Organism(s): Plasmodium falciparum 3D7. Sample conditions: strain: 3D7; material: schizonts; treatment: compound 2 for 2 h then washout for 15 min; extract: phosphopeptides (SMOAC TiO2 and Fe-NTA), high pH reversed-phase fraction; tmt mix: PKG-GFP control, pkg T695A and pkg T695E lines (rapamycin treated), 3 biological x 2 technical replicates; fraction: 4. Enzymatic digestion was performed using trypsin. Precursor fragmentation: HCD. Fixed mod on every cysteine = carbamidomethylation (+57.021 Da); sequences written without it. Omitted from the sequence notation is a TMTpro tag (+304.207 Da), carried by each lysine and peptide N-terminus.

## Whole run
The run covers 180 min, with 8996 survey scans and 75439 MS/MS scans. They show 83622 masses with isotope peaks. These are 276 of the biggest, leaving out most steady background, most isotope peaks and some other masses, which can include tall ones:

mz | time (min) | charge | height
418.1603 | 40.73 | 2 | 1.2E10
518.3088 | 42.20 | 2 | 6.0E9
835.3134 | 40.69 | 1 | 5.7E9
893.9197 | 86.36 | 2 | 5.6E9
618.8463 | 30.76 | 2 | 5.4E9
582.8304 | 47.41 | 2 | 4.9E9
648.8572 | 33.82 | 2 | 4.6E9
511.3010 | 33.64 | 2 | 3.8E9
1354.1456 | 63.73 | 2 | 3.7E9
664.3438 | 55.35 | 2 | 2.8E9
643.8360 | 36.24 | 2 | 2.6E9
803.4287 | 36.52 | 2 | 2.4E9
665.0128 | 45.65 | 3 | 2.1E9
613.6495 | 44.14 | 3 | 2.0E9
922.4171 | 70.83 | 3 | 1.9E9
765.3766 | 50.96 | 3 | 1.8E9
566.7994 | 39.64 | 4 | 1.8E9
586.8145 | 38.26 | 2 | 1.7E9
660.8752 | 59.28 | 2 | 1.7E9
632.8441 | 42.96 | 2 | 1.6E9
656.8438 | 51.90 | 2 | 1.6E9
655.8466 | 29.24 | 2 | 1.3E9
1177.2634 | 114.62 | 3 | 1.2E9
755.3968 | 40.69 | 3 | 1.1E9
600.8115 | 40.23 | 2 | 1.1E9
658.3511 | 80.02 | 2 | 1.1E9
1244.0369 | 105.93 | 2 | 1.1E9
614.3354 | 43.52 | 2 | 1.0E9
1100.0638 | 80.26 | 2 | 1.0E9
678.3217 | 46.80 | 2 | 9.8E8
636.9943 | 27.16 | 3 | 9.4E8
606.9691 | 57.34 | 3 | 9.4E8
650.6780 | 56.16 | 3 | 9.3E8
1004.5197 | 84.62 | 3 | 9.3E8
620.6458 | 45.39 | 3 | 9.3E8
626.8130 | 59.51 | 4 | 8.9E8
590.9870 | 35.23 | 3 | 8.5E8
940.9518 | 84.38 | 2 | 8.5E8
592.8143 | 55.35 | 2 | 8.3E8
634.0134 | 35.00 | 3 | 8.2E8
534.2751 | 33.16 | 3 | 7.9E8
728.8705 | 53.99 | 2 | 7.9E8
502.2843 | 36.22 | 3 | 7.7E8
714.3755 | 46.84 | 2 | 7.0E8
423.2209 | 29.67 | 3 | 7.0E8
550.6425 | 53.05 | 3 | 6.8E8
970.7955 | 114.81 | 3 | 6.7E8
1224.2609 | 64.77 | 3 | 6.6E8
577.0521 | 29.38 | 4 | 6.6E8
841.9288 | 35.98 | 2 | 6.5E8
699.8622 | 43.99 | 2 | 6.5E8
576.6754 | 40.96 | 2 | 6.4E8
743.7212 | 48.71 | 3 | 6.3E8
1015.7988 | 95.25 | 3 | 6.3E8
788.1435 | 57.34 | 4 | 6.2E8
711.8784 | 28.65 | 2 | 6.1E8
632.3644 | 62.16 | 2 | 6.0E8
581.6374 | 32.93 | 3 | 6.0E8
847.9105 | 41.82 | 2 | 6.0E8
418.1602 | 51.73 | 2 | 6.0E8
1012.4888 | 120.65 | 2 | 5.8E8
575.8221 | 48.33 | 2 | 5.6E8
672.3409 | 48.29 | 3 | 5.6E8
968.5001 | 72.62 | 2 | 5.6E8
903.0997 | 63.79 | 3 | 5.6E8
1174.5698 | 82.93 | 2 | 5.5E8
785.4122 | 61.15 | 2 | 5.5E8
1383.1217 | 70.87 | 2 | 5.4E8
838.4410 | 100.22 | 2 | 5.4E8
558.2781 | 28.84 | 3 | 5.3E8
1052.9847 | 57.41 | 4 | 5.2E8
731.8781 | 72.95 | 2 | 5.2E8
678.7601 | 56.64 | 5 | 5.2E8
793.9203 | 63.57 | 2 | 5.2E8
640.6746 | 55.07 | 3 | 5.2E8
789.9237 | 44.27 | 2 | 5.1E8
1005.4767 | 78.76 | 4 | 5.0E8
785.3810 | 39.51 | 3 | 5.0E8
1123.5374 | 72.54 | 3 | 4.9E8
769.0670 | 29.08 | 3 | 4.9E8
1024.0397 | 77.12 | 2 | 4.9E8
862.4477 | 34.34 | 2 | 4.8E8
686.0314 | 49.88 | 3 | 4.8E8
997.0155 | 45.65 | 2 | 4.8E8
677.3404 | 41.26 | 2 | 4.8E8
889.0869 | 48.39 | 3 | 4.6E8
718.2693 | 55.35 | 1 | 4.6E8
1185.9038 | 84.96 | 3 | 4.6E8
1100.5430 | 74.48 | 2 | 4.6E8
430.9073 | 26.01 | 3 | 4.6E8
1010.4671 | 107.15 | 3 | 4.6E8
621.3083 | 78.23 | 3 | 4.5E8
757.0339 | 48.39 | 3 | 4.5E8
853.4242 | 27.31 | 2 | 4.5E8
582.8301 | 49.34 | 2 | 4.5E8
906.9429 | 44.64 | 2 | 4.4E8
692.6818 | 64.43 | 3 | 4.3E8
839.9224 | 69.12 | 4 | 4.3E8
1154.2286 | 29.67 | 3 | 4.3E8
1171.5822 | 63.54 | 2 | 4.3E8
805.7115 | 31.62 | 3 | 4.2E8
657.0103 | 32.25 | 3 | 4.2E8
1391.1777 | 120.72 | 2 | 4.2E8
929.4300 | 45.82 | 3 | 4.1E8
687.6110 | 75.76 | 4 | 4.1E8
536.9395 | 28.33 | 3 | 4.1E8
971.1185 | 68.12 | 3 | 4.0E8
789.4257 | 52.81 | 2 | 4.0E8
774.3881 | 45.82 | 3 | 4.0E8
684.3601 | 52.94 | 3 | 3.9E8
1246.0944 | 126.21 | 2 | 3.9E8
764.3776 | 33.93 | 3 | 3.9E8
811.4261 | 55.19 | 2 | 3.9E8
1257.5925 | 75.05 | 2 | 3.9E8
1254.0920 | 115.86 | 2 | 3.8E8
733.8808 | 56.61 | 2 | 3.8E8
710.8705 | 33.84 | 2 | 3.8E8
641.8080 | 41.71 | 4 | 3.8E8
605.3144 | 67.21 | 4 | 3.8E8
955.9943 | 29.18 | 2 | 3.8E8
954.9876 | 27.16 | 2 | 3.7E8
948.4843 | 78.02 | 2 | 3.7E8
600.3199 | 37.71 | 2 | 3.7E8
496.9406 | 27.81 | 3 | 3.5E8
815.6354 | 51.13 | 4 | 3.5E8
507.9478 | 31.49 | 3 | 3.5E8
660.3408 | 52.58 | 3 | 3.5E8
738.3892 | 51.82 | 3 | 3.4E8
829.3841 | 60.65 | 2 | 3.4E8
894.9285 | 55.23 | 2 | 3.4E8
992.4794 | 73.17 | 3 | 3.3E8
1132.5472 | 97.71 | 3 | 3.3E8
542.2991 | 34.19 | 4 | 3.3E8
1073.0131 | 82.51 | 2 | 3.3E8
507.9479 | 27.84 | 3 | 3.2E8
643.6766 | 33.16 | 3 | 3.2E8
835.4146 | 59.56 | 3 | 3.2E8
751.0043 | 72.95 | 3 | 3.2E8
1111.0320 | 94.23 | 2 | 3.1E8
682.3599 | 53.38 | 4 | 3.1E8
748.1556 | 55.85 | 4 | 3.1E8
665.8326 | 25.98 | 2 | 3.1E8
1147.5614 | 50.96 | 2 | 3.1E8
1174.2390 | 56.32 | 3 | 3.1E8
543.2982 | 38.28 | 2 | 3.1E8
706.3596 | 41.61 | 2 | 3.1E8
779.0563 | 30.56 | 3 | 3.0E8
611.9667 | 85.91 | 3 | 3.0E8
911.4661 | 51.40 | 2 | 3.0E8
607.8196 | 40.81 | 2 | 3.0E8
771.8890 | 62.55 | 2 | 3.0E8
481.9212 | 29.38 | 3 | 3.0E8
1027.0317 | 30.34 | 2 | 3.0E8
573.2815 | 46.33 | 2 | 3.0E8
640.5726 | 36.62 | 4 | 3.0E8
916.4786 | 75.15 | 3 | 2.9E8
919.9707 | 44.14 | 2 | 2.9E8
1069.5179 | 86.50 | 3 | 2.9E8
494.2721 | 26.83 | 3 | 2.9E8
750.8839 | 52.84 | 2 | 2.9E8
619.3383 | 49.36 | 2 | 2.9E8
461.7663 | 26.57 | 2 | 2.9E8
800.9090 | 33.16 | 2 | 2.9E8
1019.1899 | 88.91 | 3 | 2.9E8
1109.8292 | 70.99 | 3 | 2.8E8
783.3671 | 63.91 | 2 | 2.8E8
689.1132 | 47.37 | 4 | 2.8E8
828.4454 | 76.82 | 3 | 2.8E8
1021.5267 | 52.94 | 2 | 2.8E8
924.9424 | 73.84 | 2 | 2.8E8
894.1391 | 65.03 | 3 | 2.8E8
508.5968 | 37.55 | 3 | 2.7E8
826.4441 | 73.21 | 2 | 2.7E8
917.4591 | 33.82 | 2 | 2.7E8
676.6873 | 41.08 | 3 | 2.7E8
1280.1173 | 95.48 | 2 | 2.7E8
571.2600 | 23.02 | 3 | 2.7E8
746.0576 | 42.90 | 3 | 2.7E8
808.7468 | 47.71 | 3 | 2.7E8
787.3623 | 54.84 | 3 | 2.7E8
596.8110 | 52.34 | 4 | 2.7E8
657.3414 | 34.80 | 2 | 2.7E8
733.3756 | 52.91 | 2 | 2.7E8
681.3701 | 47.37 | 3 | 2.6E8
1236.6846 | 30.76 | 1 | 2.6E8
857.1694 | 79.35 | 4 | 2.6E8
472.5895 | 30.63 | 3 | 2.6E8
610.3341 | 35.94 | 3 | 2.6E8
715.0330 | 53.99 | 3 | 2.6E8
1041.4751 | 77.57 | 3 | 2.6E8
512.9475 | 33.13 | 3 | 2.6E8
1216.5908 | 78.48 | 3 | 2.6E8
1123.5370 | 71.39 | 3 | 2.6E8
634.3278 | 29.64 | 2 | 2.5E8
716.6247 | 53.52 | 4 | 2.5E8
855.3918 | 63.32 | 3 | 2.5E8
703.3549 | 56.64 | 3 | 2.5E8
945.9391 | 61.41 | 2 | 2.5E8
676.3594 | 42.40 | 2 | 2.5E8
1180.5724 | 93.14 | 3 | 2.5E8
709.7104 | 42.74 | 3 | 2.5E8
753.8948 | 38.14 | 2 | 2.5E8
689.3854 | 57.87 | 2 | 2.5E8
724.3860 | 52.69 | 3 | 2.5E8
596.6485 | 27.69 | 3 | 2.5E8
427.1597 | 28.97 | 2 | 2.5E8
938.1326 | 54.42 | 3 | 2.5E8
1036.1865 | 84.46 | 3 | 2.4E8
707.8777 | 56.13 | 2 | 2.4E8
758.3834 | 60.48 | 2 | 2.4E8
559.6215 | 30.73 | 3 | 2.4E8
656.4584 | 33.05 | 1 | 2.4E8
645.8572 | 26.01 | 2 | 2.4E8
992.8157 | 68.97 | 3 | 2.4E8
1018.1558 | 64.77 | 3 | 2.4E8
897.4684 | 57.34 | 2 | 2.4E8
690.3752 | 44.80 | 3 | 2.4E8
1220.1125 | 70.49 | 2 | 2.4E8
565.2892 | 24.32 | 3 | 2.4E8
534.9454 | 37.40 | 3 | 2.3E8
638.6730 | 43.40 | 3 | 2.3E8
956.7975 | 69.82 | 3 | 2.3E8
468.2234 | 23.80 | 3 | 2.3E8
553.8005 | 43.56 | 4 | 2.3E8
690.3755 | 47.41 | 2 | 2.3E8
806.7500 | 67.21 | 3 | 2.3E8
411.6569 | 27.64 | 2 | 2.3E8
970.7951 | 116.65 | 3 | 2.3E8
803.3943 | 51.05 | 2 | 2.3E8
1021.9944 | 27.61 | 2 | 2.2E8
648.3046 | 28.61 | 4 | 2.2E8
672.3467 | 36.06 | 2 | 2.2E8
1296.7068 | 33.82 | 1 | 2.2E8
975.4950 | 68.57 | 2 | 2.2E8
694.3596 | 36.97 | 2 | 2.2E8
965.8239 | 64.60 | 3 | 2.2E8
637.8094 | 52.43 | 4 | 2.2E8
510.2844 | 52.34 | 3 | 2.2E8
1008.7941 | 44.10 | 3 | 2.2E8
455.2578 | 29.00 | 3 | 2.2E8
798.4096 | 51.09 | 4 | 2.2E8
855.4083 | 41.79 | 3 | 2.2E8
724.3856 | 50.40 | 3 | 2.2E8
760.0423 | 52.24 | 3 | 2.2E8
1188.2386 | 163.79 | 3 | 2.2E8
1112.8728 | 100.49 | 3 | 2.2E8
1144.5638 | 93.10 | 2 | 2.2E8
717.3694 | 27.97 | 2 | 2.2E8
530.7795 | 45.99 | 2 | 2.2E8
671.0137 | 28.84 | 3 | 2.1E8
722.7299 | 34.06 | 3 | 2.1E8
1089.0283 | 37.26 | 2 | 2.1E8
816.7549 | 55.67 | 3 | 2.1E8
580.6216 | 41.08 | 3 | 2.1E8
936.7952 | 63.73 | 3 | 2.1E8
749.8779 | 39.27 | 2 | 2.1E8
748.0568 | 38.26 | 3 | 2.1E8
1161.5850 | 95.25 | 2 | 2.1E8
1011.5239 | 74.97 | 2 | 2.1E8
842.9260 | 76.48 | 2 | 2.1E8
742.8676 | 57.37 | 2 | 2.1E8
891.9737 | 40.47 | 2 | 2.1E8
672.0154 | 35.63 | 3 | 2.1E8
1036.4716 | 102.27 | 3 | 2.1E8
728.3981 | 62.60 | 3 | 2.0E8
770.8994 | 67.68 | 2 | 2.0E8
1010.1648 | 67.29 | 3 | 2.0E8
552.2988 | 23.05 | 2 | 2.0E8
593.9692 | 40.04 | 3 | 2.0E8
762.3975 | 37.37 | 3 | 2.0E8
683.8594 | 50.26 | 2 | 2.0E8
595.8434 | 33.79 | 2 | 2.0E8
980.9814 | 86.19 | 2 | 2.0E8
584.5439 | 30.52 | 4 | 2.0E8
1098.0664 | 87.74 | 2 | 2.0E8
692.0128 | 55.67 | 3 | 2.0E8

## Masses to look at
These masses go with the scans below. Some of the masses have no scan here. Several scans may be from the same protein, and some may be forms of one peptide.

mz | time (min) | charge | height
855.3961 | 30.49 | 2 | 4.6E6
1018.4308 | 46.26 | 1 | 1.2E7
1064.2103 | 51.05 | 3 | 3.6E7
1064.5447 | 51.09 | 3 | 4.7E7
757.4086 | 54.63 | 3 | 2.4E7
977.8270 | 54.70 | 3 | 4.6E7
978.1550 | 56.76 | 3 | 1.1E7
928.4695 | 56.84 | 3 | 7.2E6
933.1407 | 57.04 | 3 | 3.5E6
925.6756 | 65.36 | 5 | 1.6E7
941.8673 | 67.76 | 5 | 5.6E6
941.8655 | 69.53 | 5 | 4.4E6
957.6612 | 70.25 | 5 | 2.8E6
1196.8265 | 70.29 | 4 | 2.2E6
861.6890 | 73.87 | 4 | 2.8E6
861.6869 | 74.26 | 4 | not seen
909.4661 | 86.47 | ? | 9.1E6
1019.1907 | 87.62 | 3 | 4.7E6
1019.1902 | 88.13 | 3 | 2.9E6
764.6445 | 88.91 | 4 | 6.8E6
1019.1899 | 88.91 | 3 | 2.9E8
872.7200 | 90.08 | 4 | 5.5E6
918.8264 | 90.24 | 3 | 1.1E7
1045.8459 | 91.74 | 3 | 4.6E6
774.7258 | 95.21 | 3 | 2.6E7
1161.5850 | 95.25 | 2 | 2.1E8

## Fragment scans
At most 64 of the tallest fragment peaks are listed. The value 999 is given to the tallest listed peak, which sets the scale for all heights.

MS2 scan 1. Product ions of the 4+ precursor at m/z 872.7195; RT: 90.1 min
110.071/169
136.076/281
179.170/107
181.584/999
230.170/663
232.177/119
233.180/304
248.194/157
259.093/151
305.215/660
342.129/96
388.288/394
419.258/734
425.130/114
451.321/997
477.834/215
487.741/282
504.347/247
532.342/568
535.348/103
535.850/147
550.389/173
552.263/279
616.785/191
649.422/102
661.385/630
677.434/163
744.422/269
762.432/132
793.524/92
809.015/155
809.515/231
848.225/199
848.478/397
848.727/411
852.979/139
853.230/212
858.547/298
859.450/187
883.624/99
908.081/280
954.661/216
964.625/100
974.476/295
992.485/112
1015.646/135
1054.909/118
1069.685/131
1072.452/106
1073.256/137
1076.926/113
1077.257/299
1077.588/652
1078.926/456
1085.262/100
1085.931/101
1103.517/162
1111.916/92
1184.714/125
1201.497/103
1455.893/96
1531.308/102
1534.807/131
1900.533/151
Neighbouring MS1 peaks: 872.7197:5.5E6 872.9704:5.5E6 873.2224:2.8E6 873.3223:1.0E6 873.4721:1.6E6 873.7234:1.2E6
Peak annotations:
  451.321 y1+
  883.624 y2+
  954.661 y3+
  477.834 y3++
  1069.685 y4+
  535.348 y4++
  1184.714 y5+
  809.015 y6++
  858.547 y7++
  908.081 y8++
  964.625 y9++
  419.258 b1+
  532.342 b2+
  661.385 b3+
  1072.452 b6+
  1201.497 b7+
  744.422 b4-H3PO4+
  859.450 b5-H3PO4+
  974.476 b6-H3PO4+
  1103.517 b7-H3PO4+
  504.347 a2+
  848.225 precursor-H3PO4++++
  762.432 internal-VKDD
  305.215 tag ion
  809.515 y6++ M+1
  848.478 precursor-H3PO4++++ M+1
  848.727 precursor-H3PO4++++ M+2
Match: NIET[Phospho]DDEEETLVVKDDAKK [99%]
From: Mature parasite-infected erythrocyte surface antigen (PF3D7_0500800, Q8I492)

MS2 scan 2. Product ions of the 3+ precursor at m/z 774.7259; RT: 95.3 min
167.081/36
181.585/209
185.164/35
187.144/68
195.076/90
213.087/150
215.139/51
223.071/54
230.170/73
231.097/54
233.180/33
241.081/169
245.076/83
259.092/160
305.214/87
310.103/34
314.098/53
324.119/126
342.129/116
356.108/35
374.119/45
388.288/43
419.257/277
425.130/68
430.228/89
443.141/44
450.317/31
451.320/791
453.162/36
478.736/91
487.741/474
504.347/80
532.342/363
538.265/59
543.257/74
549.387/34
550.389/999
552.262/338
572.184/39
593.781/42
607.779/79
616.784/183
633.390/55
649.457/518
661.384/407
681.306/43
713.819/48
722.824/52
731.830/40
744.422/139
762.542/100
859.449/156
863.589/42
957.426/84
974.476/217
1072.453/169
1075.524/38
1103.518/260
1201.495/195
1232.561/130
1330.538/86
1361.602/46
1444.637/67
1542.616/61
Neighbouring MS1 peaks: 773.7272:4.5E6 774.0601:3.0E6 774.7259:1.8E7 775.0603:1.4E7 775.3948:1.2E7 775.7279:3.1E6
Against scan 1, this peptide measures about 1165.69 Da lighter. Recurring here: scan 1's b1+, b2+, b3+, b6+, b7+ and y1+.
Peak annotations:
  451.320 y1+
  550.389 y2+
  649.457 y3+
  762.542 y4+
  863.589 y5+
  419.257 b1+
  532.342 b2+
  661.384 b3+
  957.426 b5+
  1072.453 b6+
  1201.495 b7+
  1330.538 b8+
  744.422 b4-H3PO4+
  859.449 b5-H3PO4+
  974.476 b6-H3PO4+
  1103.518 b7-H3PO4+
  1232.561 b8-H3PO4+
  1361.602 b9-H3PO4+
  1542.616 b10-H2O+
  504.347 a2+
  633.390 a3+
  187.144 internal-TL-CO
  213.087 internal-ET-H2O
  215.139 internal-TL
  231.097 internal-ET
  241.081 internal-EE-H2O
  245.076 internal-DE
  259.092 internal-EE
  356.108 internal-DEE-H2O
  374.119 internal-DEE
  305.214 tag ion
Match: NIET[Phospho]DDEEETLVVK [99%]
From: Mature parasite-infected erythrocyte surface antigen (PF3D7_0500800, Q8I492)

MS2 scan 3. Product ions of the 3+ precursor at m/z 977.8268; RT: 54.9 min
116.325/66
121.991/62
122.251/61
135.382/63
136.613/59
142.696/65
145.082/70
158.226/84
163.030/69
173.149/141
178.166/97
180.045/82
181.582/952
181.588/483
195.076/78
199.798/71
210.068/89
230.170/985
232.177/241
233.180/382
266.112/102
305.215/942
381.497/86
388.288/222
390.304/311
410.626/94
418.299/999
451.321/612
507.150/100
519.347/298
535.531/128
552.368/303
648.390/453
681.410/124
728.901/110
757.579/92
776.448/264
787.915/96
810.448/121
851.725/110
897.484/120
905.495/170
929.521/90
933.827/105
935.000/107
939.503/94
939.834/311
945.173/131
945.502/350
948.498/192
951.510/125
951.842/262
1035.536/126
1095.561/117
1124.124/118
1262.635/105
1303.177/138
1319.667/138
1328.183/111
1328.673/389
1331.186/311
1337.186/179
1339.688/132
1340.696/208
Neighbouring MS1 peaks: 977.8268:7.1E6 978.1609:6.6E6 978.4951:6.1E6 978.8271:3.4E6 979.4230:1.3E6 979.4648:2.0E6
Peak annotations:
  451.321 y1+
  552.368 y2+
  681.410 y3+
  810.448 y4+
  897.484 y5+
  418.299 b1+
  519.347 b2+
  648.390 b3+
  776.448 b4+
  905.495 b5+
  390.304 a1+
  945.173 precursor-H3PO4+++
  305.215 tag ion
  945.502 precursor-H3PO4+++ M+1
Match: LTEQEENGTKES[Phospho]SEETK [75%]; LTEQEENGT[Phospho]KESSEETK [20%]
Too few site-determining ions to place the modification firmly.
From: Mature parasite-infected erythrocyte surface antigen (PF3D7_0500800, Q8I492)

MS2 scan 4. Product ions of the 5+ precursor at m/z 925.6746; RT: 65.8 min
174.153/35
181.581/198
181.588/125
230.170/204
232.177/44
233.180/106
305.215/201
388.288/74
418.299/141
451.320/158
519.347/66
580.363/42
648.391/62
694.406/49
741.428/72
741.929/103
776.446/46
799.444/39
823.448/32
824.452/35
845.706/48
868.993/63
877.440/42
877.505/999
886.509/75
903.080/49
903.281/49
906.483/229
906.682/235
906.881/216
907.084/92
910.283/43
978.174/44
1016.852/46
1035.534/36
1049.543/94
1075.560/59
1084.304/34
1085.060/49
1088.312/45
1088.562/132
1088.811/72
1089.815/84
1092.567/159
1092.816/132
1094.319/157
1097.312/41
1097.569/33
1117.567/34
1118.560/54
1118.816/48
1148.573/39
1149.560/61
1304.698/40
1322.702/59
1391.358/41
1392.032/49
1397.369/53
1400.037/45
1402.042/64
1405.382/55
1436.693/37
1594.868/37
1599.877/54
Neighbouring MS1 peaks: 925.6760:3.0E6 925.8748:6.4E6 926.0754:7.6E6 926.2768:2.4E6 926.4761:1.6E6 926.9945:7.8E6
Peak annotations:
  451.320 y1+
  580.363 y2+
  694.406 y3+
  823.448 y4+
  1049.543 y6+
  741.428 y7++
  418.299 b1+
  519.347 b2+
  648.391 b3+
  776.446 b4+
  1148.573 b7+
  305.215 tag ion
  741.929 y7++ M+1
Match: LTEQEENGTKES[Phospho]SEETKDDKPEENEK [25%]; LTEQEENGTKESS[Phospho]EETKDDKPEENEK [25%]; LTEQEKNGTKES[Phospho]SEETEDDKPEENEK [15%]; LTEQEENGT[Phospho]KESSEETKDDKPEENEK [15%]
From: Mature parasite-infected erythrocyte surface antigen (PF3D7_0500800, Q8I492), if the peptide is right

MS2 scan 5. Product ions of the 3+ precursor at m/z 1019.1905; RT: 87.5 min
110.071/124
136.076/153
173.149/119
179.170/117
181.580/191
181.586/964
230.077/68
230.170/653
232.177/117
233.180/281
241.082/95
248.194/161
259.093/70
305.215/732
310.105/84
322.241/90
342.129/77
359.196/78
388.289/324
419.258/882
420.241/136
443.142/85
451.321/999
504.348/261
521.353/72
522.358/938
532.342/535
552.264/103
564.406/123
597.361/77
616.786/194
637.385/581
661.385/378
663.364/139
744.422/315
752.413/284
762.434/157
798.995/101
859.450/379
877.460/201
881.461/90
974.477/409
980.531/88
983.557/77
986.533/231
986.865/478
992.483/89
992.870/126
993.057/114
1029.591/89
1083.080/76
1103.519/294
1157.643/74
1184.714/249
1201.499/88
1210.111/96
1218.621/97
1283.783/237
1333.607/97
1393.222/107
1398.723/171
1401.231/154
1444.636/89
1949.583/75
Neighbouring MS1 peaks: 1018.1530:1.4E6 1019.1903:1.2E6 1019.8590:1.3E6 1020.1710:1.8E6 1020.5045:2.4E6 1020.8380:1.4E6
Relative to scan 1, this peptide measures about 432.30 Da lighter. The peaks in common include that scan's b1+, b2+, b3+, b7+ and y1+. Moved by the same mass: scan 1's y3+ to 522.358 (y2+ here), y4+ to 637.385 (y3+ here), y5+ to 752.413 (y4+ here).
Peak annotations:
  451.321 y1+
  522.358 y2+
  637.385 y3+
  752.413 y4+
  1184.714 y5+
  1283.783 y6+
  798.995 y9++
  419.258 b1+
  532.342 b2+
  661.385 b3+
  1201.499 b7+
  983.557 y12-H2O++
  744.422 b4-H3PO4+
  859.450 b5-H3PO4+
  974.477 b6-H3PO4+
  1103.519 b7-H3PO4+
  1218.621 b16-H3PO4++
  504.348 a2+
  986.533 precursor-H3PO4+++
  241.082 internal-EE-H2O
  259.093 internal-EE
  663.364 internal-KDD
  762.434 internal-VKDD
  305.215 tag ion
  986.865 precursor-H3PO4+++ M+1
Match: NIET[Phospho]DDEEETLVVKDDAK [85%]; NIETDDEEET[Phospho]LVVKDDAK [10%]
Too few site-determining ions to place the modification firmly.
From: Mature parasite-infected erythrocyte surface antigen (PF3D7_0500800, Q8I492)

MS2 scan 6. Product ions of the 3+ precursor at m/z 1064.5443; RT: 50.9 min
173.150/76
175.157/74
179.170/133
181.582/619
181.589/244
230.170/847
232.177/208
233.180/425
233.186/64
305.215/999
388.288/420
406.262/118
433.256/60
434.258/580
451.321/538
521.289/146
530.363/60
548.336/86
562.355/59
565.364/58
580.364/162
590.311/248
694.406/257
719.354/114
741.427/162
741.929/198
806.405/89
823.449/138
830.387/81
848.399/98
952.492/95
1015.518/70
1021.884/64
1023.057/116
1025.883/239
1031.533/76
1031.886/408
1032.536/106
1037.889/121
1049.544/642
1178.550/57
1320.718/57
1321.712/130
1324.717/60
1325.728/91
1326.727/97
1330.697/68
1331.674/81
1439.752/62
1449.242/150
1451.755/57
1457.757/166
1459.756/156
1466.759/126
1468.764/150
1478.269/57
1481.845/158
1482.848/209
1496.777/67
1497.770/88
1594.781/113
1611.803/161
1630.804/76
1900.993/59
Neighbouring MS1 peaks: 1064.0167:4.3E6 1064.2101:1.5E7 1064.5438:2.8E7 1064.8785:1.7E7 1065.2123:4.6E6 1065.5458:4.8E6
Peak annotations:
  451.321 y1+
  580.364 y2+
  694.406 y3+
  823.449 y4+
  952.492 y5+
  1049.544 y6+
  1481.845 y7+
  741.427 y7++
  434.258 b1+
  521.289 b2+
  562.355 y2-H2O+
  590.311 b3-H3PO4+
  719.354 b4-H3PO4+
  848.399 b5-H3PO4+
  1496.777 b8-H3PO4+
  1611.803 b9-H3PO4+
  806.405 b9-H3PO4++
  406.262 a1+
  305.215 tag ion
  741.929 y7++ M+1
  1482.848 y7+ M+1
  1497.770 b8-H3PO4+ M+1
Match: ESS[Phospho]EETKDDKPEENEK at M+1 [95%]
From: Mature parasite-infected erythrocyte surface antigen (PF3D7_0500800, Q8I492)

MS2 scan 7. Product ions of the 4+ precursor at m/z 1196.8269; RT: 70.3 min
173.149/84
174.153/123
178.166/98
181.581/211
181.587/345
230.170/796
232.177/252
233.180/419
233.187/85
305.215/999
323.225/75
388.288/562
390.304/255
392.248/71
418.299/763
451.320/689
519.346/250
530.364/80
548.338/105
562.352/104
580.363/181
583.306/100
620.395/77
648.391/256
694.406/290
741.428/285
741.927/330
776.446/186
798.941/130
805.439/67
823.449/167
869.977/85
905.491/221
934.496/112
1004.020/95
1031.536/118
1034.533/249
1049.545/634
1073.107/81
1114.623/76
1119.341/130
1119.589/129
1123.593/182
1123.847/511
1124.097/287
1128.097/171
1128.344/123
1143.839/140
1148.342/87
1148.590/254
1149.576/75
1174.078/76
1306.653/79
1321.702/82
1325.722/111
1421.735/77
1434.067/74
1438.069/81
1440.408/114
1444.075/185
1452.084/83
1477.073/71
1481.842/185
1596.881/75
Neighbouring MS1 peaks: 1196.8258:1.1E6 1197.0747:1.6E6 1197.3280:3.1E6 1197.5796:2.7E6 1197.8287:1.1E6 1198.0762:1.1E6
Peak annotations:
  451.320 y1+
  580.363 y2+
  694.406 y3+
  823.449 y4+
  1049.545 y6+
  1481.842 y7+
  741.428 y7++
  1596.881 y8+
  798.941 y8++
  418.299 b1+
  519.346 b2+
  648.391 b3+
  776.446 b4+
  905.491 b5+
  1034.533 b6+
  1306.653 b9+
  869.977 b10++
  934.496 b11++
  562.352 y2-H2O+
  805.439 y4-H2O+
  1031.536 y6-H2O+
  390.304 a1+
  620.395 a3+
  530.364 internal-KP
  548.338 internal-KD
  305.215 tag ion
  741.927 y7++ M+1
Match: LTEQEENGTKES[Phospho]S[Phospho]EET[Phospho]KDDKPEENEK [90%]
From: Mature parasite-infected erythrocyte surface antigen (PF3D7_0500800, Q8I492)

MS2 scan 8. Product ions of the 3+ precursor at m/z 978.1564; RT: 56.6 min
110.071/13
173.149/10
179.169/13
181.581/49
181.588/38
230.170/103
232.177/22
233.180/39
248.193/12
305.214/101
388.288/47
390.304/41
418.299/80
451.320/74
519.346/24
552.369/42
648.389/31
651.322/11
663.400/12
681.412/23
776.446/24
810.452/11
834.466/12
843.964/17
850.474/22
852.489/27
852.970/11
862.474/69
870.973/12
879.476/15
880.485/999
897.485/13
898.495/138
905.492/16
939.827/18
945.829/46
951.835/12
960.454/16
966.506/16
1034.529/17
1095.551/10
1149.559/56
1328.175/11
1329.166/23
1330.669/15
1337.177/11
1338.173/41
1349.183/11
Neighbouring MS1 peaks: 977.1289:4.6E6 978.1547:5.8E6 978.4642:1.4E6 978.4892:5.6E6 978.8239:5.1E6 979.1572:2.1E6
Against scan 7, this peptide measures about 1851.83 Da lighter. Recurring here: that scan's b1+, b2+, b3+, b4+, b5+, b6+ and y1+.
Peak annotations:
  451.320 y1+
  552.369 y2+
  681.412 y3+
  810.452 y4+
  897.485 y5+
  418.299 b1+
  519.346 b2+
  648.389 b3+
  776.446 b4+
  905.492 b5+
  1034.529 b6+
  1149.559 b7+
  663.400 y3-H2O+
  879.476 y5-H2O+
  966.506 y6-H2O+
  1095.551 y7-H2O+
  390.304 a1+
  305.214 tag ion
Match: LTEQEEN[Deamidated]GT[Phospho]KESSEETK [75%]; LTEQEENGTKES[Phospho]SEETK at M+1 [10%]
From: Mature parasite-infected erythrocyte surface antigen (PF3D7_0500800, Q8I492)

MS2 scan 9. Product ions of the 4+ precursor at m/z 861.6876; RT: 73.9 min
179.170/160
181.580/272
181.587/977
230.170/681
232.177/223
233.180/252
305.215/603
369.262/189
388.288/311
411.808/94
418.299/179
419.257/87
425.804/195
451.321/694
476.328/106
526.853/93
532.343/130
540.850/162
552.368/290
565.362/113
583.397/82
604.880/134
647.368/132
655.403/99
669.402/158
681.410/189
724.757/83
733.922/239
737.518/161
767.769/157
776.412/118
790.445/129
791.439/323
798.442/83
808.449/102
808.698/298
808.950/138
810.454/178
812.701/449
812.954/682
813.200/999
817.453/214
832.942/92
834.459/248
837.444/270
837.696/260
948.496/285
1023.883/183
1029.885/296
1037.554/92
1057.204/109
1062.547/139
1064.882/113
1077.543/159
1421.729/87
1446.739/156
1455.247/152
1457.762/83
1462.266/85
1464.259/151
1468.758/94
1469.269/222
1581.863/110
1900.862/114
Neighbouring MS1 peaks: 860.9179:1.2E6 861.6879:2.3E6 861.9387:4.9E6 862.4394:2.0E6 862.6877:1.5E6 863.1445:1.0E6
Peak annotations:
  451.321 y1+
  552.368 y2+
  681.410 y3+
  810.454 y4+
  737.518 b1+
  369.262 b1++
  425.804 b2++
  476.328 b3++
  540.850 b4++
  604.880 b5++
  669.402 b6++
  733.922 b7++
  305.215 tag ion
Match: KLTEQEENGTKES[Phospho]S[Phospho]EETK [65%]; KLTEQEENGT[Phospho]KESS[Phospho]EETK [20%]; KLTEQEENGT[Phospho]KES[Phospho]SEETK [10%]
Too few site-determining ions to place the modification firmly.
From: Mature parasite-infected erythrocyte surface antigen (PF3D7_0500800, Q8I492)

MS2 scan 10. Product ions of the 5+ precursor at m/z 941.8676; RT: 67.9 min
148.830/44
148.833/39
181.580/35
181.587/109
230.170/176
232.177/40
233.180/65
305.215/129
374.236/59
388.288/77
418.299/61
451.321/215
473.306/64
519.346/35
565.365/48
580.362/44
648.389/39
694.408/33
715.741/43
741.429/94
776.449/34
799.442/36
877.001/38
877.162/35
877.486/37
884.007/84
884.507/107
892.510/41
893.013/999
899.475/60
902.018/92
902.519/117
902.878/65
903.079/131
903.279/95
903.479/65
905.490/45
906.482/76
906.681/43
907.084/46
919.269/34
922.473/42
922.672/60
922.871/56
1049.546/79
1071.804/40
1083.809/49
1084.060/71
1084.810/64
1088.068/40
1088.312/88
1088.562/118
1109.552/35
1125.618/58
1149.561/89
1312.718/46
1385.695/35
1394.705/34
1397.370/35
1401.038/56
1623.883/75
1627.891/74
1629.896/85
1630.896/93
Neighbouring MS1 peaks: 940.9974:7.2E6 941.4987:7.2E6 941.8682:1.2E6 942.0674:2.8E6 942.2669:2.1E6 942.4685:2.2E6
Compared with scan 7, this peptide measures about 78.98 Da lighter. The peaks in common include scan 7's b3+, b4+, b5+, y1+, y2+, y3+, y6+ and y7++.
Peak annotations:
  451.321 y1+
  580.362 y2+
  694.408 y3+
  1049.546 y6+
  741.429 y7++
  418.299 b1+
  519.346 b2+
  648.389 b3+
  776.449 b4+
  905.490 b5+
  1149.561 b7+
  305.215 tag ion
Match: LTEQEEN[Deamidated]GT[Phospho]KES[Phospho]SEETKDDKPEENEK [70%]
From: Mature parasite-infected erythrocyte surface antigen (PF3D7_0500800, Q8I492), if the peptide is right

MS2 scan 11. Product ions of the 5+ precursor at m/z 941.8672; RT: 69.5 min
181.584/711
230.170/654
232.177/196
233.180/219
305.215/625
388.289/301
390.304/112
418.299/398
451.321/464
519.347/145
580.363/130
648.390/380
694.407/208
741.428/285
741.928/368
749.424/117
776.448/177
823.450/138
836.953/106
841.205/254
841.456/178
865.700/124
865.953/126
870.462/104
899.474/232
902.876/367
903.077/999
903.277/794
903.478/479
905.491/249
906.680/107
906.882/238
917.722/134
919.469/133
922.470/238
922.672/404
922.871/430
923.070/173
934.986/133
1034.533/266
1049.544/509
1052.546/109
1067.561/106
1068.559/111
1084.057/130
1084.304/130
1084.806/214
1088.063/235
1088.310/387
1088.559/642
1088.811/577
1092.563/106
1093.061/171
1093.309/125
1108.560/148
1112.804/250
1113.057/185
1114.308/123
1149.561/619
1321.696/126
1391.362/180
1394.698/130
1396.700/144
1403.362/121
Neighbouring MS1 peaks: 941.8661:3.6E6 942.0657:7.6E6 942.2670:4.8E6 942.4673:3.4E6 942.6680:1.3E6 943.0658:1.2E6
Compared with scan 7, this peptide measures about 78.98 Da lighter. Shared peaks include scan 7's b5+, b6+, y1+, y2+, y3+, y4+, y6+ and y7++.
Peak annotations:
  451.321 y1+
  580.363 y2+
  694.407 y3+
  823.450 y4+
  1049.544 y6+
  741.428 y7++
  418.299 b1+
  519.347 b2+
  648.390 b3+
  776.448 b4+
  905.491 b5+
  1034.533 b6+
  1149.561 b7+
  390.304 a1+
  305.215 tag ion
  741.928 y7++ M+1
Match: LTEQEEN[Deamidated]GT[Phospho]KES[Phospho]SEETKDDKPEENEK [80%]
From: Mature parasite-infected erythrocyte surface antigen (PF3D7_0500800, Q8I492), if the peptide is right

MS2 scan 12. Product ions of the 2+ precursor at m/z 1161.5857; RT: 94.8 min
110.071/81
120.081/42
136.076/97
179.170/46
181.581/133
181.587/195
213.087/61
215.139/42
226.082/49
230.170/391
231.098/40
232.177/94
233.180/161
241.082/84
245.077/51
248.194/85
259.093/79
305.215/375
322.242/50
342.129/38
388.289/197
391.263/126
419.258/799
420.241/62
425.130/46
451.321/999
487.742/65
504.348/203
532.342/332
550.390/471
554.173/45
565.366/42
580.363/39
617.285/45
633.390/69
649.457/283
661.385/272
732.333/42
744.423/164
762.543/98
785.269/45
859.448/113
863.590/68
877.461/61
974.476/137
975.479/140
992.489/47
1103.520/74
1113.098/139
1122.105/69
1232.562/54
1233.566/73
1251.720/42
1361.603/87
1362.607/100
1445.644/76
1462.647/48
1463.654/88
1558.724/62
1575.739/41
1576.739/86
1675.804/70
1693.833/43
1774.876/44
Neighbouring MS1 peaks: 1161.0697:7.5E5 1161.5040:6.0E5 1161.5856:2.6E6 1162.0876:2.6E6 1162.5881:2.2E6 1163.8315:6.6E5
The same neutral mass as scan 2, at another charge. The peaks in common include that scan's b1+, b2+, b3+, y1+, y2+, y3+, y4+ and y5+.
Peak annotations:
  451.321 y1+
  550.390 y2+
  649.457 y3+
  762.543 y4+
  863.590 y5+
  419.258 b1+
  532.342 b2+
  661.385 b3+
  744.423 b4-H3PO4+
  859.448 b5-H3PO4+
  974.476 b6-H3PO4+
  1103.520 b7-H3PO4+
  1232.562 b8-H3PO4+
  1361.603 b9-H3PO4+
  1462.647 b10-H3PO4+
  1575.739 b11-H3PO4+
  391.263 a1+
  504.348 a2+
  633.390 a3+
  213.087 internal-ET-H2O
  215.139 internal-TL
  231.098 internal-ET
  241.082 internal-EE-H2O
  245.077 internal-DE
  259.093 internal-EE
  305.215 tag ion
  975.479 b6-H3PO4+ M+1
  1233.566 b8-H3PO4+ M+1
  1362.607 b9-H3PO4+ M+1
Match: NIET[Phospho]DDEEETLVVK [99%]
From: Mature parasite-infected erythrocyte surface antigen (PF3D7_0500800, Q8I492)

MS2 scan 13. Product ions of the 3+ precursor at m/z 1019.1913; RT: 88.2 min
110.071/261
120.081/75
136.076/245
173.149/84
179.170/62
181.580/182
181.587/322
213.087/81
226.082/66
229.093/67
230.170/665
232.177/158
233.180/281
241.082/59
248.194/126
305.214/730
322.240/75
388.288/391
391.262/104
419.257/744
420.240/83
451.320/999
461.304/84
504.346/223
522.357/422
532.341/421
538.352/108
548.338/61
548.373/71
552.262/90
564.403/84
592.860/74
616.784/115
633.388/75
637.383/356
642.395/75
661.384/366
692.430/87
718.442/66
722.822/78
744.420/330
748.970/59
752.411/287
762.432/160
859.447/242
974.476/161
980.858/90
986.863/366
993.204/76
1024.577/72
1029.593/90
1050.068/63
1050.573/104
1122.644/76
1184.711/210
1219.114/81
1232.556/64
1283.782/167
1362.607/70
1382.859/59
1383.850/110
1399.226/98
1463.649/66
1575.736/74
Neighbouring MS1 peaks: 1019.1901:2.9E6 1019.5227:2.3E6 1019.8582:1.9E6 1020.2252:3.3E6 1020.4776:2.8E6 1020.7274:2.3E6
The same precursor as scan 5. The peaks in common include that scan's b2+, b3+, y1+, y2+, y3+, y4+, y5+ and y6+.
Peak annotations:
  451.320 y1+
  522.357 y2+
  637.383 y3+
  752.411 y4+
  1184.711 y5+
  592.860 y5++
  1283.782 y6+
  642.395 y6++
  1382.859 y7+
  1050.068 y13++
  419.257 b1+
  532.341 b2+
  661.384 b3+
  744.420 b4-H3PO4+
  859.447 b5-H3PO4+
  974.476 b6-H3PO4+
  1232.556 b8-H3PO4+
  1575.736 b11-H3PO4+
  391.262 a1+
  504.346 a2+
  633.388 a3+
  548.338 internal-KD
  762.432 internal-VKDD
  305.214 tag ion
  1050.573 y13++ M+1
Match: NIET[Phospho]DDEEETLVVKDDAK [99%]
From: Mature parasite-infected erythrocyte surface antigen (PF3D7_0500800, Q8I492)

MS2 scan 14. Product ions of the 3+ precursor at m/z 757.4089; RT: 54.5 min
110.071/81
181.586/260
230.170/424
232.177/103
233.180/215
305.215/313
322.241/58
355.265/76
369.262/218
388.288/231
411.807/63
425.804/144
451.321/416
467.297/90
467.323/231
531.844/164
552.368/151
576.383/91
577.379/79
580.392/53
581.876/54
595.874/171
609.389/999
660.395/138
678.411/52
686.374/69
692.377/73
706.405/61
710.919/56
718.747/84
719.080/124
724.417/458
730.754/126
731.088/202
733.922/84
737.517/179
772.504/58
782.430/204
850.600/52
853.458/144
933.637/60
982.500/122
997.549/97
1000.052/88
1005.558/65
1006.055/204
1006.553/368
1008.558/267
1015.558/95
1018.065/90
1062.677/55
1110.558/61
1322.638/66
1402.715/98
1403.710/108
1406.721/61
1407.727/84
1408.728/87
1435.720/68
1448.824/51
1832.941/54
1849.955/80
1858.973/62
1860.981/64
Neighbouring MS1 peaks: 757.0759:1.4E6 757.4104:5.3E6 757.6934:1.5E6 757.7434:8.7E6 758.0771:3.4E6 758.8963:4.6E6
Peak annotations: no ion series assigned
Match: none found

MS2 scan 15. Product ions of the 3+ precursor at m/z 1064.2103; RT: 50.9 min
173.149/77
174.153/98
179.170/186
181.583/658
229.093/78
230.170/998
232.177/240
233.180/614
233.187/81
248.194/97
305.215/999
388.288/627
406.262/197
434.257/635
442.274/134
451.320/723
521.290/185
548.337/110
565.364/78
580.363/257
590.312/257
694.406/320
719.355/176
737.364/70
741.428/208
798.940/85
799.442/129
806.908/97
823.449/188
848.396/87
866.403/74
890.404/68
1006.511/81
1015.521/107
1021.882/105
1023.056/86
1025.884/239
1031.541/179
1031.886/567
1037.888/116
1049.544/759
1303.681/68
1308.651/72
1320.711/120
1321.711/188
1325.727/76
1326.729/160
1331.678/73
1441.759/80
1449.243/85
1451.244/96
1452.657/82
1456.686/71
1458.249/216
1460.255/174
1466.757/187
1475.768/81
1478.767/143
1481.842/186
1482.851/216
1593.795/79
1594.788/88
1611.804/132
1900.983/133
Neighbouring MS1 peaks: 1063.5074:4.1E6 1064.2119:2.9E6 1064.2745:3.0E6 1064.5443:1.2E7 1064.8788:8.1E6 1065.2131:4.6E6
Against scan 7, the neutral mass is about 1593.67 Da lighter. Recurring here: scan 7's y1+, y2+, y3+, y4+, y6+, y7+, y7++ and y8++.
Peak annotations:
  451.320 y1+
  580.363 y2+
  694.406 y3+
  823.449 y4+
  1049.544 y6+
  1481.842 y7+
  741.428 y7++
  798.940 y8++
  434.257 b1+
  521.290 b2+
  737.364 b4+
  866.403 b5+
  590.312 b3-H2O+
  719.355 b4-H2O+
  848.396 b5-H2O+
  1611.804 b9-H3PO4+
  406.262 a1+
  305.215 tag ion
  799.442 y8++ M+1
  1482.851 y7+ M+1
Match: ESSEET[Phospho]KDDKPEENEK [95%]
From: Mature parasite-infected erythrocyte surface antigen (PF3D7_0500800, Q8I492)

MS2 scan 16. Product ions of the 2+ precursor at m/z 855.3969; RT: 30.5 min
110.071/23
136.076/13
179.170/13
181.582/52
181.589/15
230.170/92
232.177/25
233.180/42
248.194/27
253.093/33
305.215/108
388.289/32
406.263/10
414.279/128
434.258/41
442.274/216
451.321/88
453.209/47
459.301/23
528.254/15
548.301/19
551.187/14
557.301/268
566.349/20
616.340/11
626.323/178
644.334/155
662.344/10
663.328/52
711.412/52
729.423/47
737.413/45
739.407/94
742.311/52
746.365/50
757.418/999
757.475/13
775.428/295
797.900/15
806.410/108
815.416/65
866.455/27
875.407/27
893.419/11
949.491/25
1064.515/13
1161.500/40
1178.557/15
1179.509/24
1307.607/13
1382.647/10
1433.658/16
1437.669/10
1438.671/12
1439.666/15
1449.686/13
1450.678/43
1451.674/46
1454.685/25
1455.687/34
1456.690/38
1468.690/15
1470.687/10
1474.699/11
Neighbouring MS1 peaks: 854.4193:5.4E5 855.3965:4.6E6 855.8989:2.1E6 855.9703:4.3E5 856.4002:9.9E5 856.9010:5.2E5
Peak annotations:
  451.321 y1+
  566.349 y2+
  737.413 y4+
  866.455 y5+
  434.258 b1+
  548.301 b2+
  663.328 b3+
  949.491 y6-H3PO4+
  1064.515 y7-H3PO4+
  1178.557 y8-H3PO4+
  746.365 b4-H3PO4+
  875.407 b5-H3PO4+
  1161.500 b8-H3PO4+
  406.263 a1+
  806.410 precursor-H3PO4++
  305.215 tag ion
Match: ENDT[Phospho]EGNDK [90%]
From: Mature parasite-infected erythrocyte surface antigen (PF3D7_0500800, Q8I492)

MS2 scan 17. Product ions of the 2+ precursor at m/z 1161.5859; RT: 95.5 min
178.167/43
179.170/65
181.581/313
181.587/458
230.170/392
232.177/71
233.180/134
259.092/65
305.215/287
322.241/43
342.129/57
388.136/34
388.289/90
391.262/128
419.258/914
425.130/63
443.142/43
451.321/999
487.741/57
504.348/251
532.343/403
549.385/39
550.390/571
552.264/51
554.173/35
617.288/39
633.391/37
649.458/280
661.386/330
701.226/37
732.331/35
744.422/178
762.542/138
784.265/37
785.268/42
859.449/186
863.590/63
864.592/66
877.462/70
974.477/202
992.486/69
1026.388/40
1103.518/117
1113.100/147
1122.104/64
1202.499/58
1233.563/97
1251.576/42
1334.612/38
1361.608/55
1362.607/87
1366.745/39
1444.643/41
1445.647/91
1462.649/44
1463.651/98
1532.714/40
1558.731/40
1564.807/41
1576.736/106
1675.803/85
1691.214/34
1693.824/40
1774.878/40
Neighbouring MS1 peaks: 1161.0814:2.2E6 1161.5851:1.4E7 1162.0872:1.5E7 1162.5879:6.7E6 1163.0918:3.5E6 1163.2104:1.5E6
The same precursor as scan 12. Shared peaks include that scan's b1+, b2+, b3+, y1+, y2+, y3+, y4+ and y5+.
Peak annotations:
  451.321 y1+
  550.390 y2+
  649.458 y3+
  762.542 y4+
  863.590 y5+
  419.258 b1+
  532.343 b2+
  661.386 b3+
  744.422 b4-H3PO4+
  859.449 b5-H3PO4+
  974.477 b6-H3PO4+
  1103.518 b7-H3PO4+
  1361.608 b9-H3PO4+
  1462.649 b10-H3PO4+
  391.262 a1+
  504.348 a2+
  633.391 a3+
  259.092 internal-EE
  388.136 internal-EEE
  305.215 tag ion
  864.592 y5+ M+1
  1362.607 b9-H3PO4+ M+1
Match: NIET[Phospho]DDEEETLVVK [99%]
From: Mature parasite-infected erythrocyte surface antigen (PF3D7_0500800, Q8I492)

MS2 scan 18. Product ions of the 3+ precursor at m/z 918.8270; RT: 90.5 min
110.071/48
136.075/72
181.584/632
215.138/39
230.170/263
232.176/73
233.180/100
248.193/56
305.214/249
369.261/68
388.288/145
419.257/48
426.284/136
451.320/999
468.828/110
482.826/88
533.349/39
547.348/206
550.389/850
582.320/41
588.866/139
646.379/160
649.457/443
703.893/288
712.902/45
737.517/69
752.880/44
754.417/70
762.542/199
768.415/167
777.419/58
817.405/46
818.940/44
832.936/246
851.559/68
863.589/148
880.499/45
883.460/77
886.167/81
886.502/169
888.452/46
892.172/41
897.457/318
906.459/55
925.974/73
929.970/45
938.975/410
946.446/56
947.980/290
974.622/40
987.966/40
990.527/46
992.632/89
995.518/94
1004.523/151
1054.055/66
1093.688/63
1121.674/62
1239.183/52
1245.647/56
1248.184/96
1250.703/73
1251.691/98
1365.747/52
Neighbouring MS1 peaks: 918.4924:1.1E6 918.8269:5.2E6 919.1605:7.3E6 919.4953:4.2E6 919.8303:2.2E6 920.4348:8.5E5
Relative to scan 17, this peptide measures about 432.30 Da heavier. The peaks in common include scan 17's y1+, y2+, y3+, y4+ and y5+. Moved by the same mass: scan 17's b1+ to 851.559 (b2+ here), b3+ to 1093.688 (b4+ here).
Peak annotations:
  451.320 y1+
  550.389 y2+
  649.457 y3+
  762.542 y4+
  863.589 y5+
  992.632 y6+
  1121.674 y7+
  1365.747 y9+
  737.517 b1+
  369.261 b1++
  851.559 b2+
  426.284 b2++
  482.826 b3++
  1093.688 b4+
  547.348 b4++
  752.880 b7++
  817.405 b8++
  946.446 b10++
  974.622 y6-H2O+
  588.866 b5-H3PO4++
  646.379 b6-H3PO4++
  703.893 b7-H3PO4++
  768.415 b8-H3PO4++
  832.936 b9-H3PO4++
  897.457 b10-H3PO4++
  947.980 b11-H3PO4++
  987.966 b11-H2O++
  1004.523 b12-H3PO4++
  1054.055 b13-H3PO4++
  886.167 precursor-H3PO4+++
  215.138 internal-TL
  305.214 tag ion
  886.502 precursor-H3PO4+++ M+1
Match: KNIET[Phospho]DDEEETLVVK [99%]
From: Mature parasite-infected erythrocyte surface antigen (PF3D7_0500800, Q8I492)

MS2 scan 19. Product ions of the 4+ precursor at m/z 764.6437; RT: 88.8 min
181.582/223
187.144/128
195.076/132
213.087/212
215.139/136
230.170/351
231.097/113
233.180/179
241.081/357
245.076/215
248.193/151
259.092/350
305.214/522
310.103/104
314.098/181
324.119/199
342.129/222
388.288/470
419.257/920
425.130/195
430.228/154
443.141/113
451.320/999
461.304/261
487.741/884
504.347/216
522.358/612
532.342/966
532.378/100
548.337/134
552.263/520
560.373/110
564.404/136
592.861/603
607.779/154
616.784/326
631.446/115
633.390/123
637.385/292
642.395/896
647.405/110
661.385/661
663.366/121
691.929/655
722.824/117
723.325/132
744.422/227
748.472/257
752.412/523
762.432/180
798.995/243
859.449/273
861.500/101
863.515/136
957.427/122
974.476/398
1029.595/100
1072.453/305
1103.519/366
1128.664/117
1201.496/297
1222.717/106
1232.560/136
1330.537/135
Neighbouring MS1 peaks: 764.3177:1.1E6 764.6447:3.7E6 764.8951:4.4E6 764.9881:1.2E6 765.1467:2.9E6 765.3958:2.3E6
The same neutral mass as scan 5, at another charge. Recurring here: that scan's b2+, b3+, b7+, y1+, y2+, y3+, y4+ and y9++.
Peak annotations:
  451.320 y1+
  522.358 y2+
  637.385 y3+
  752.412 y4+
  592.861 y5++
  642.395 y6++
  691.929 y7++
  748.472 y8++
  798.995 y9++
  863.515 y10++
  419.257 b1+
  532.342 b2+
  661.385 b3+
  957.427 b5+
  1072.453 b6+
  1201.496 b7+
  1330.537 b8+
  744.422 b4-H3PO4+
  859.449 b5-H3PO4+
  974.476 b6-H3PO4+
  1103.519 b7-H3PO4+
  1232.560 b8-H3PO4+
  504.347 a2+
  633.390 a3+
  187.144 internal-TL-CO
  213.087 internal-ET-H2O
  215.139 internal-TL
  231.097 internal-ET
  241.081 internal-EE-H2O
  245.076 internal-DE
  259.092 internal-EE
  532.378 internal-VK
  548.337 internal-KD
  631.446 internal-VVK
  647.405 internal-VKD
  663.366 internal-KDD
  762.432 internal-VKDD
  305.214 tag ion
Match: NIET[Phospho]DDEEETLVVKDDAK [99%]
From: Mature parasite-infected erythrocyte surface antigen (PF3D7_0500800, Q8I492)

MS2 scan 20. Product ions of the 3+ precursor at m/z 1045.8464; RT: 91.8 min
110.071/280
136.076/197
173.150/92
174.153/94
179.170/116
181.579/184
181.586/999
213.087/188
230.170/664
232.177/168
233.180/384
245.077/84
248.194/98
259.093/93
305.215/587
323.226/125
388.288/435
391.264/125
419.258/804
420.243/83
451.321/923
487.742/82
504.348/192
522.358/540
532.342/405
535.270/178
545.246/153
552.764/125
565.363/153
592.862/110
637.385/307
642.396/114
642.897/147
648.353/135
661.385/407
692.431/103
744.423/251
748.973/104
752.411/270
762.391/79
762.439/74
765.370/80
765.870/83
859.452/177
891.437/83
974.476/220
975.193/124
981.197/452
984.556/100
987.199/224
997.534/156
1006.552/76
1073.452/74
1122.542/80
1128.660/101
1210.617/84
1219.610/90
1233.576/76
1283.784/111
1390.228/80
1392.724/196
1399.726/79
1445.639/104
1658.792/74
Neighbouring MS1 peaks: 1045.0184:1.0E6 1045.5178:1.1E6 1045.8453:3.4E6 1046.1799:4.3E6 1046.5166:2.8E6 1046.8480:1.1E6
Against scan 13, the neutral mass is about 79.97 Da heavier. Recurring here: scan 13's b3+, y1+, y2+, y3+, y4+, y5++, y6+ and y6++.
Peak annotations:
  451.321 y1+
  522.358 y2+
  637.385 y3+
  752.411 y4+
  592.862 y5++
  1283.784 y6+
  642.396 y6++
  419.258 b1+
  532.342 b2+
  661.385 b3+
  744.423 b4-H3PO4+
  859.452 b5-H3PO4+
  974.476 b6-H3PO4+
  391.264 a1+
  504.348 a2+
  762.439 internal-VKDD
  305.215 tag ion
  642.897 y6++ M+1
Match: NIET[Phospho]DDEEET[Phospho]LVVKDDAK [99%]
From: Mature parasite-infected erythrocyte surface antigen (PF3D7_0500800, Q8I492)

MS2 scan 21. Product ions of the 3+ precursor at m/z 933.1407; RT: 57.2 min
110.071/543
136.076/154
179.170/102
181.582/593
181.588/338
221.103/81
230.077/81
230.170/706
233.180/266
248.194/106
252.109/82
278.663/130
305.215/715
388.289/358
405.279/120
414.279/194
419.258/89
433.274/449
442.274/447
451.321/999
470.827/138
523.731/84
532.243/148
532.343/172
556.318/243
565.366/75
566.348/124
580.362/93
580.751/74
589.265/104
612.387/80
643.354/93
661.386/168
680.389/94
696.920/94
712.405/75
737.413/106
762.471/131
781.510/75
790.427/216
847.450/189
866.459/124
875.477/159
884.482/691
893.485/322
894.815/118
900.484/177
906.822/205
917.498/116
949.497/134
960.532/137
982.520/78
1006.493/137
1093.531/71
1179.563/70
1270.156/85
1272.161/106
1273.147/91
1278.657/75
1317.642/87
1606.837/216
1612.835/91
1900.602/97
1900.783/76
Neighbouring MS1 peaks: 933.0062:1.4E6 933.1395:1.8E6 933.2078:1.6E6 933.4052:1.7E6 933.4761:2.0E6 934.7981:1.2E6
Relative to scan 16, this peptide measures about 1087.62 Da heavier. Shared peaks include that scan's y1+, y2+, y4+ and y5+.
Peak annotations:
  451.321 y1+
  566.348 y2+
  680.389 y3+
  737.413 y4+
  866.459 y5+
  433.274 b1+
  532.343 b2+
  661.386 b3+
  790.427 b4+
  847.450 b5+
  960.532 b6+
  696.920 b7++
  949.497 y6-H3PO4+
  917.498 b11-H3PO4++
  405.279 a1+
  900.484 precursor-H3PO4+++
  305.215 tag ion
Match: QVEEGIKENDT[Phospho]EGNDK [99%]
From: Mature parasite-infected erythrocyte surface antigen (PF3D7_0500800, Q8I492)

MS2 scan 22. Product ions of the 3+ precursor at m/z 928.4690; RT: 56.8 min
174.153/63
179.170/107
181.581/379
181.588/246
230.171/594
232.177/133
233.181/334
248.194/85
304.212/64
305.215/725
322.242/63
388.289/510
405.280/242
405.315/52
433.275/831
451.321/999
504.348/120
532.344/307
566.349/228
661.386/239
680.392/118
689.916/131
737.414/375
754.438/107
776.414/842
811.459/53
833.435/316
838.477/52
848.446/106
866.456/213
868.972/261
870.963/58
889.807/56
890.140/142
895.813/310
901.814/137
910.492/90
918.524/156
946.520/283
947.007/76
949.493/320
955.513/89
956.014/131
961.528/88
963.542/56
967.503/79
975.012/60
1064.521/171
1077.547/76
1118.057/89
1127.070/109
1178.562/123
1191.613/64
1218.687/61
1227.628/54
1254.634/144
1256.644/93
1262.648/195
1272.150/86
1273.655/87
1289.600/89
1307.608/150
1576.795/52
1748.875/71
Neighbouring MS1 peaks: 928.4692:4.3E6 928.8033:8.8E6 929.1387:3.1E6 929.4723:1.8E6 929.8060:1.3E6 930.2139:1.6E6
Relative to scan 16, the neutral mass is about 1073.61 Da heavier. The peaks in common include that scan's y1+, y2+, y4+ and y5+.
Peak annotations:
  451.321 y1+
  566.349 y2+
  680.392 y3+
  737.414 y4+
  866.456 y5+
  433.275 b1+
  532.344 b2+
  661.386 b3+
  776.414 b4+
  833.435 b5+
  946.520 b6+
  689.916 b7++
  754.438 b8++
  811.459 b9++
  868.972 b10++
  848.446 y5-H2O+
  949.493 y6-H3PO4+
  1064.521 y7-H3PO4+
  1178.562 y8-H3PO4+
  1307.608 y9-H3PO4+
  955.513 y12-H3PO4++
  1077.547 y14-H3PO4++
  910.492 b11-H3PO4++
  975.012 b12-H3PO4++
  1118.057 b15-H3PO4++
  405.280 a1+
  504.348 a2+
  918.524 a6+
  895.813 precursor-H3PO4+++
  305.215 tag ion
  956.014 y12-H3PO4++ M+1
Match: QVEDGIKENDT[Phospho]EGNDK [99%]
From: Mature parasite-infected erythrocyte surface antigen (PF3D7_0500800, Q8I492)

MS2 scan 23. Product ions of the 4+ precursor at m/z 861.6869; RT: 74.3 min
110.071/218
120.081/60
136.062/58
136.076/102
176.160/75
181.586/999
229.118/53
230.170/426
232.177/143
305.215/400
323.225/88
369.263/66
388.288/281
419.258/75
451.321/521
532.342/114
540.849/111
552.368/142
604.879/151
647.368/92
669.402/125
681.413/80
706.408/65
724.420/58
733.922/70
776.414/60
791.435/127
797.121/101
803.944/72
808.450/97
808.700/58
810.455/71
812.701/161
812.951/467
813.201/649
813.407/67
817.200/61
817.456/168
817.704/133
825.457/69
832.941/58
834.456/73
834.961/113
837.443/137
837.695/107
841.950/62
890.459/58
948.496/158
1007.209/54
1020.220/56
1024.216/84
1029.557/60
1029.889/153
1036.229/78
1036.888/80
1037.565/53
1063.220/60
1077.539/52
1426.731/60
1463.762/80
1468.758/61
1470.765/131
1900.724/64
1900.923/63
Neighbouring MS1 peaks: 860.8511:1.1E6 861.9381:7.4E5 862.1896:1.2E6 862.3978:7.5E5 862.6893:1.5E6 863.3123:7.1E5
Peak annotations:
  451.321 y1+
  552.368 y2+
  681.413 y3+
  810.455 y4+
  369.263 b1++
  540.849 b4++
  604.879 b5++
  669.402 b6++
  733.922 b7++
  724.420 b11+++
  532.342 b4-NH3++
  305.215 tag ion
Match: KLTEQEENGTKES[Phospho]S[Phospho]EETK [55%]; KLTEQEENGT[Phospho]KESS[Phospho]EETK [25%]; KLTEQEENGT[Phospho]KES[Phospho]SEETK [20%]
Too few site-determining ions to place the modification firmly.
From: Mature parasite-infected erythrocyte surface antigen (PF3D7_0500800, Q8I492)

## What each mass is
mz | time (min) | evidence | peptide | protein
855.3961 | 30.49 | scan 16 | ENDT[Phospho]EGNDK | Mature parasite-infected erythrocyte surface antigen (Q8I492)
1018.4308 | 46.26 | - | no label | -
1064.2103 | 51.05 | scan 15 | ESSEET[Phospho]KDDKPEENEK | Mature parasite-infected erythrocyte surface antigen (Q8I492)
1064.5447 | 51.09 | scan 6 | ESS[Phospho]EETKDDKPEENEK at M+1 | Mature parasite-infected erythrocyte surface antigen (Q8I492)
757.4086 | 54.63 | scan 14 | no label | -
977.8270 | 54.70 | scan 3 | LTEQEENGTKES[Phospho]SEETK (site uncertain) | Mature parasite-infected erythrocyte surface antigen (Q8I492)
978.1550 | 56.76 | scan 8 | LTEQEEN[Deamidated]GT[Phospho]KESSEETK (modification uncertain) | Mature parasite-infected erythrocyte surface antigen (Q8I492)
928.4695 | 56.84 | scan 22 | QVEDGIKENDT[Phospho]EGNDK | Mature parasite-infected erythrocyte surface antigen (Q8I492)
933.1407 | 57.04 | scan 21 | QVEEGIKENDT[Phospho]EGNDK | Mature parasite-infected erythrocyte surface antigen (Q8I492)
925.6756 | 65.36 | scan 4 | LTEQEENGTKES[Phospho]SEETKDDKPEENEK (only a guess) | Mature parasite-infected erythrocyte surface antigen (Q8I492), if the peptide is right
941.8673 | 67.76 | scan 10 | LTEQEEN[Deamidated]GT[Phospho]KES[Phospho]SEETKDDKPEENEK (uncertain) | Mature parasite-infected erythrocyte surface antigen (Q8I492), if the peptide is right
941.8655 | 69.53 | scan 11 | LTEQEEN[Deamidated]GT[Phospho]KES[Phospho]SEETKDDKPEENEK (uncertain) | Mature parasite-infected erythrocyte surface antigen (Q8I492), if the peptide is right
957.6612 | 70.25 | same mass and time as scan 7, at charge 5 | LTEQEENGTKES[Phospho]S[Phospho]EET[Phospho]KDDKPEENEK | Mature parasite-infected erythrocyte surface antigen (Q8I492)
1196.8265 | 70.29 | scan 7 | LTEQEENGTKES[Phospho]S[Phospho]EET[Phospho]KDDKPEENEK | Mature parasite-infected erythrocyte surface antigen (Q8I492)
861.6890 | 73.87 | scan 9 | KLTEQEENGTKES[Phospho]S[Phospho]EETK (site uncertain) | Mature parasite-infected erythrocyte surface antigen (Q8I492)
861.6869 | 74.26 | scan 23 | KLTEQEENGTKES[Phospho]S[Phospho]EETK (site uncertain) | Mature parasite-infected erythrocyte surface antigen (Q8I492)
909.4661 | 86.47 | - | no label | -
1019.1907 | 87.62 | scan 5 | NIET[Phospho]DDEEETLVVKDDAK (site uncertain) | Mature parasite-infected erythrocyte surface antigen (Q8I492)
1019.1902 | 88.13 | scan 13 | NIET[Phospho]DDEEETLVVKDDAK | Mature parasite-infected erythrocyte surface antigen (Q8I492)
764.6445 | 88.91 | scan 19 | NIET[Phospho]DDEEETLVVKDDAK | Mature parasite-infected erythrocyte surface antigen (Q8I492)
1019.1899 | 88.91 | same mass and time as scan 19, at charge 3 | NIET[Phospho]DDEEETLVVKDDAK | Mature parasite-infected erythrocyte surface antigen (Q8I492)
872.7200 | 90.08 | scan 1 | NIET[Phospho]DDEEETLVVKDDAKK | Mature parasite-infected erythrocyte surface antigen (Q8I492)
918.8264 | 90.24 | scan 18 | KNIET[Phospho]DDEEETLVVK | Mature parasite-infected erythrocyte surface antigen (Q8I492)
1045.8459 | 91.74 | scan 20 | NIET[Phospho]DDEEET[Phospho]LVVKDDAK | Mature parasite-infected erythrocyte surface antigen (Q8I492)
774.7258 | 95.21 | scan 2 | NIET[Phospho]DDEEETLVVK | Mature parasite-infected erythrocyte surface antigen (Q8I492)
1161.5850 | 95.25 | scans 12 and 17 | NIET[Phospho]DDEEETLVVK | Mature parasite-infected erythrocyte surface antigen (Q8I492)

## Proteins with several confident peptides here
- Scans 1, 2, 3, 5, 6, 7, 8, 9, 12, 13, 15, 16, 17, 18, 19, 20, 21, 22 and 23: 11 peptides of Mature parasite-infected erythrocyte surface antigen (PF3D7_0500800, Q8I492). These scans cover residues 391-417, 444-463, 576-584, 602-617 and 635-650 of its 1434 residues. Scans 4, 10 and 11 may belong here too.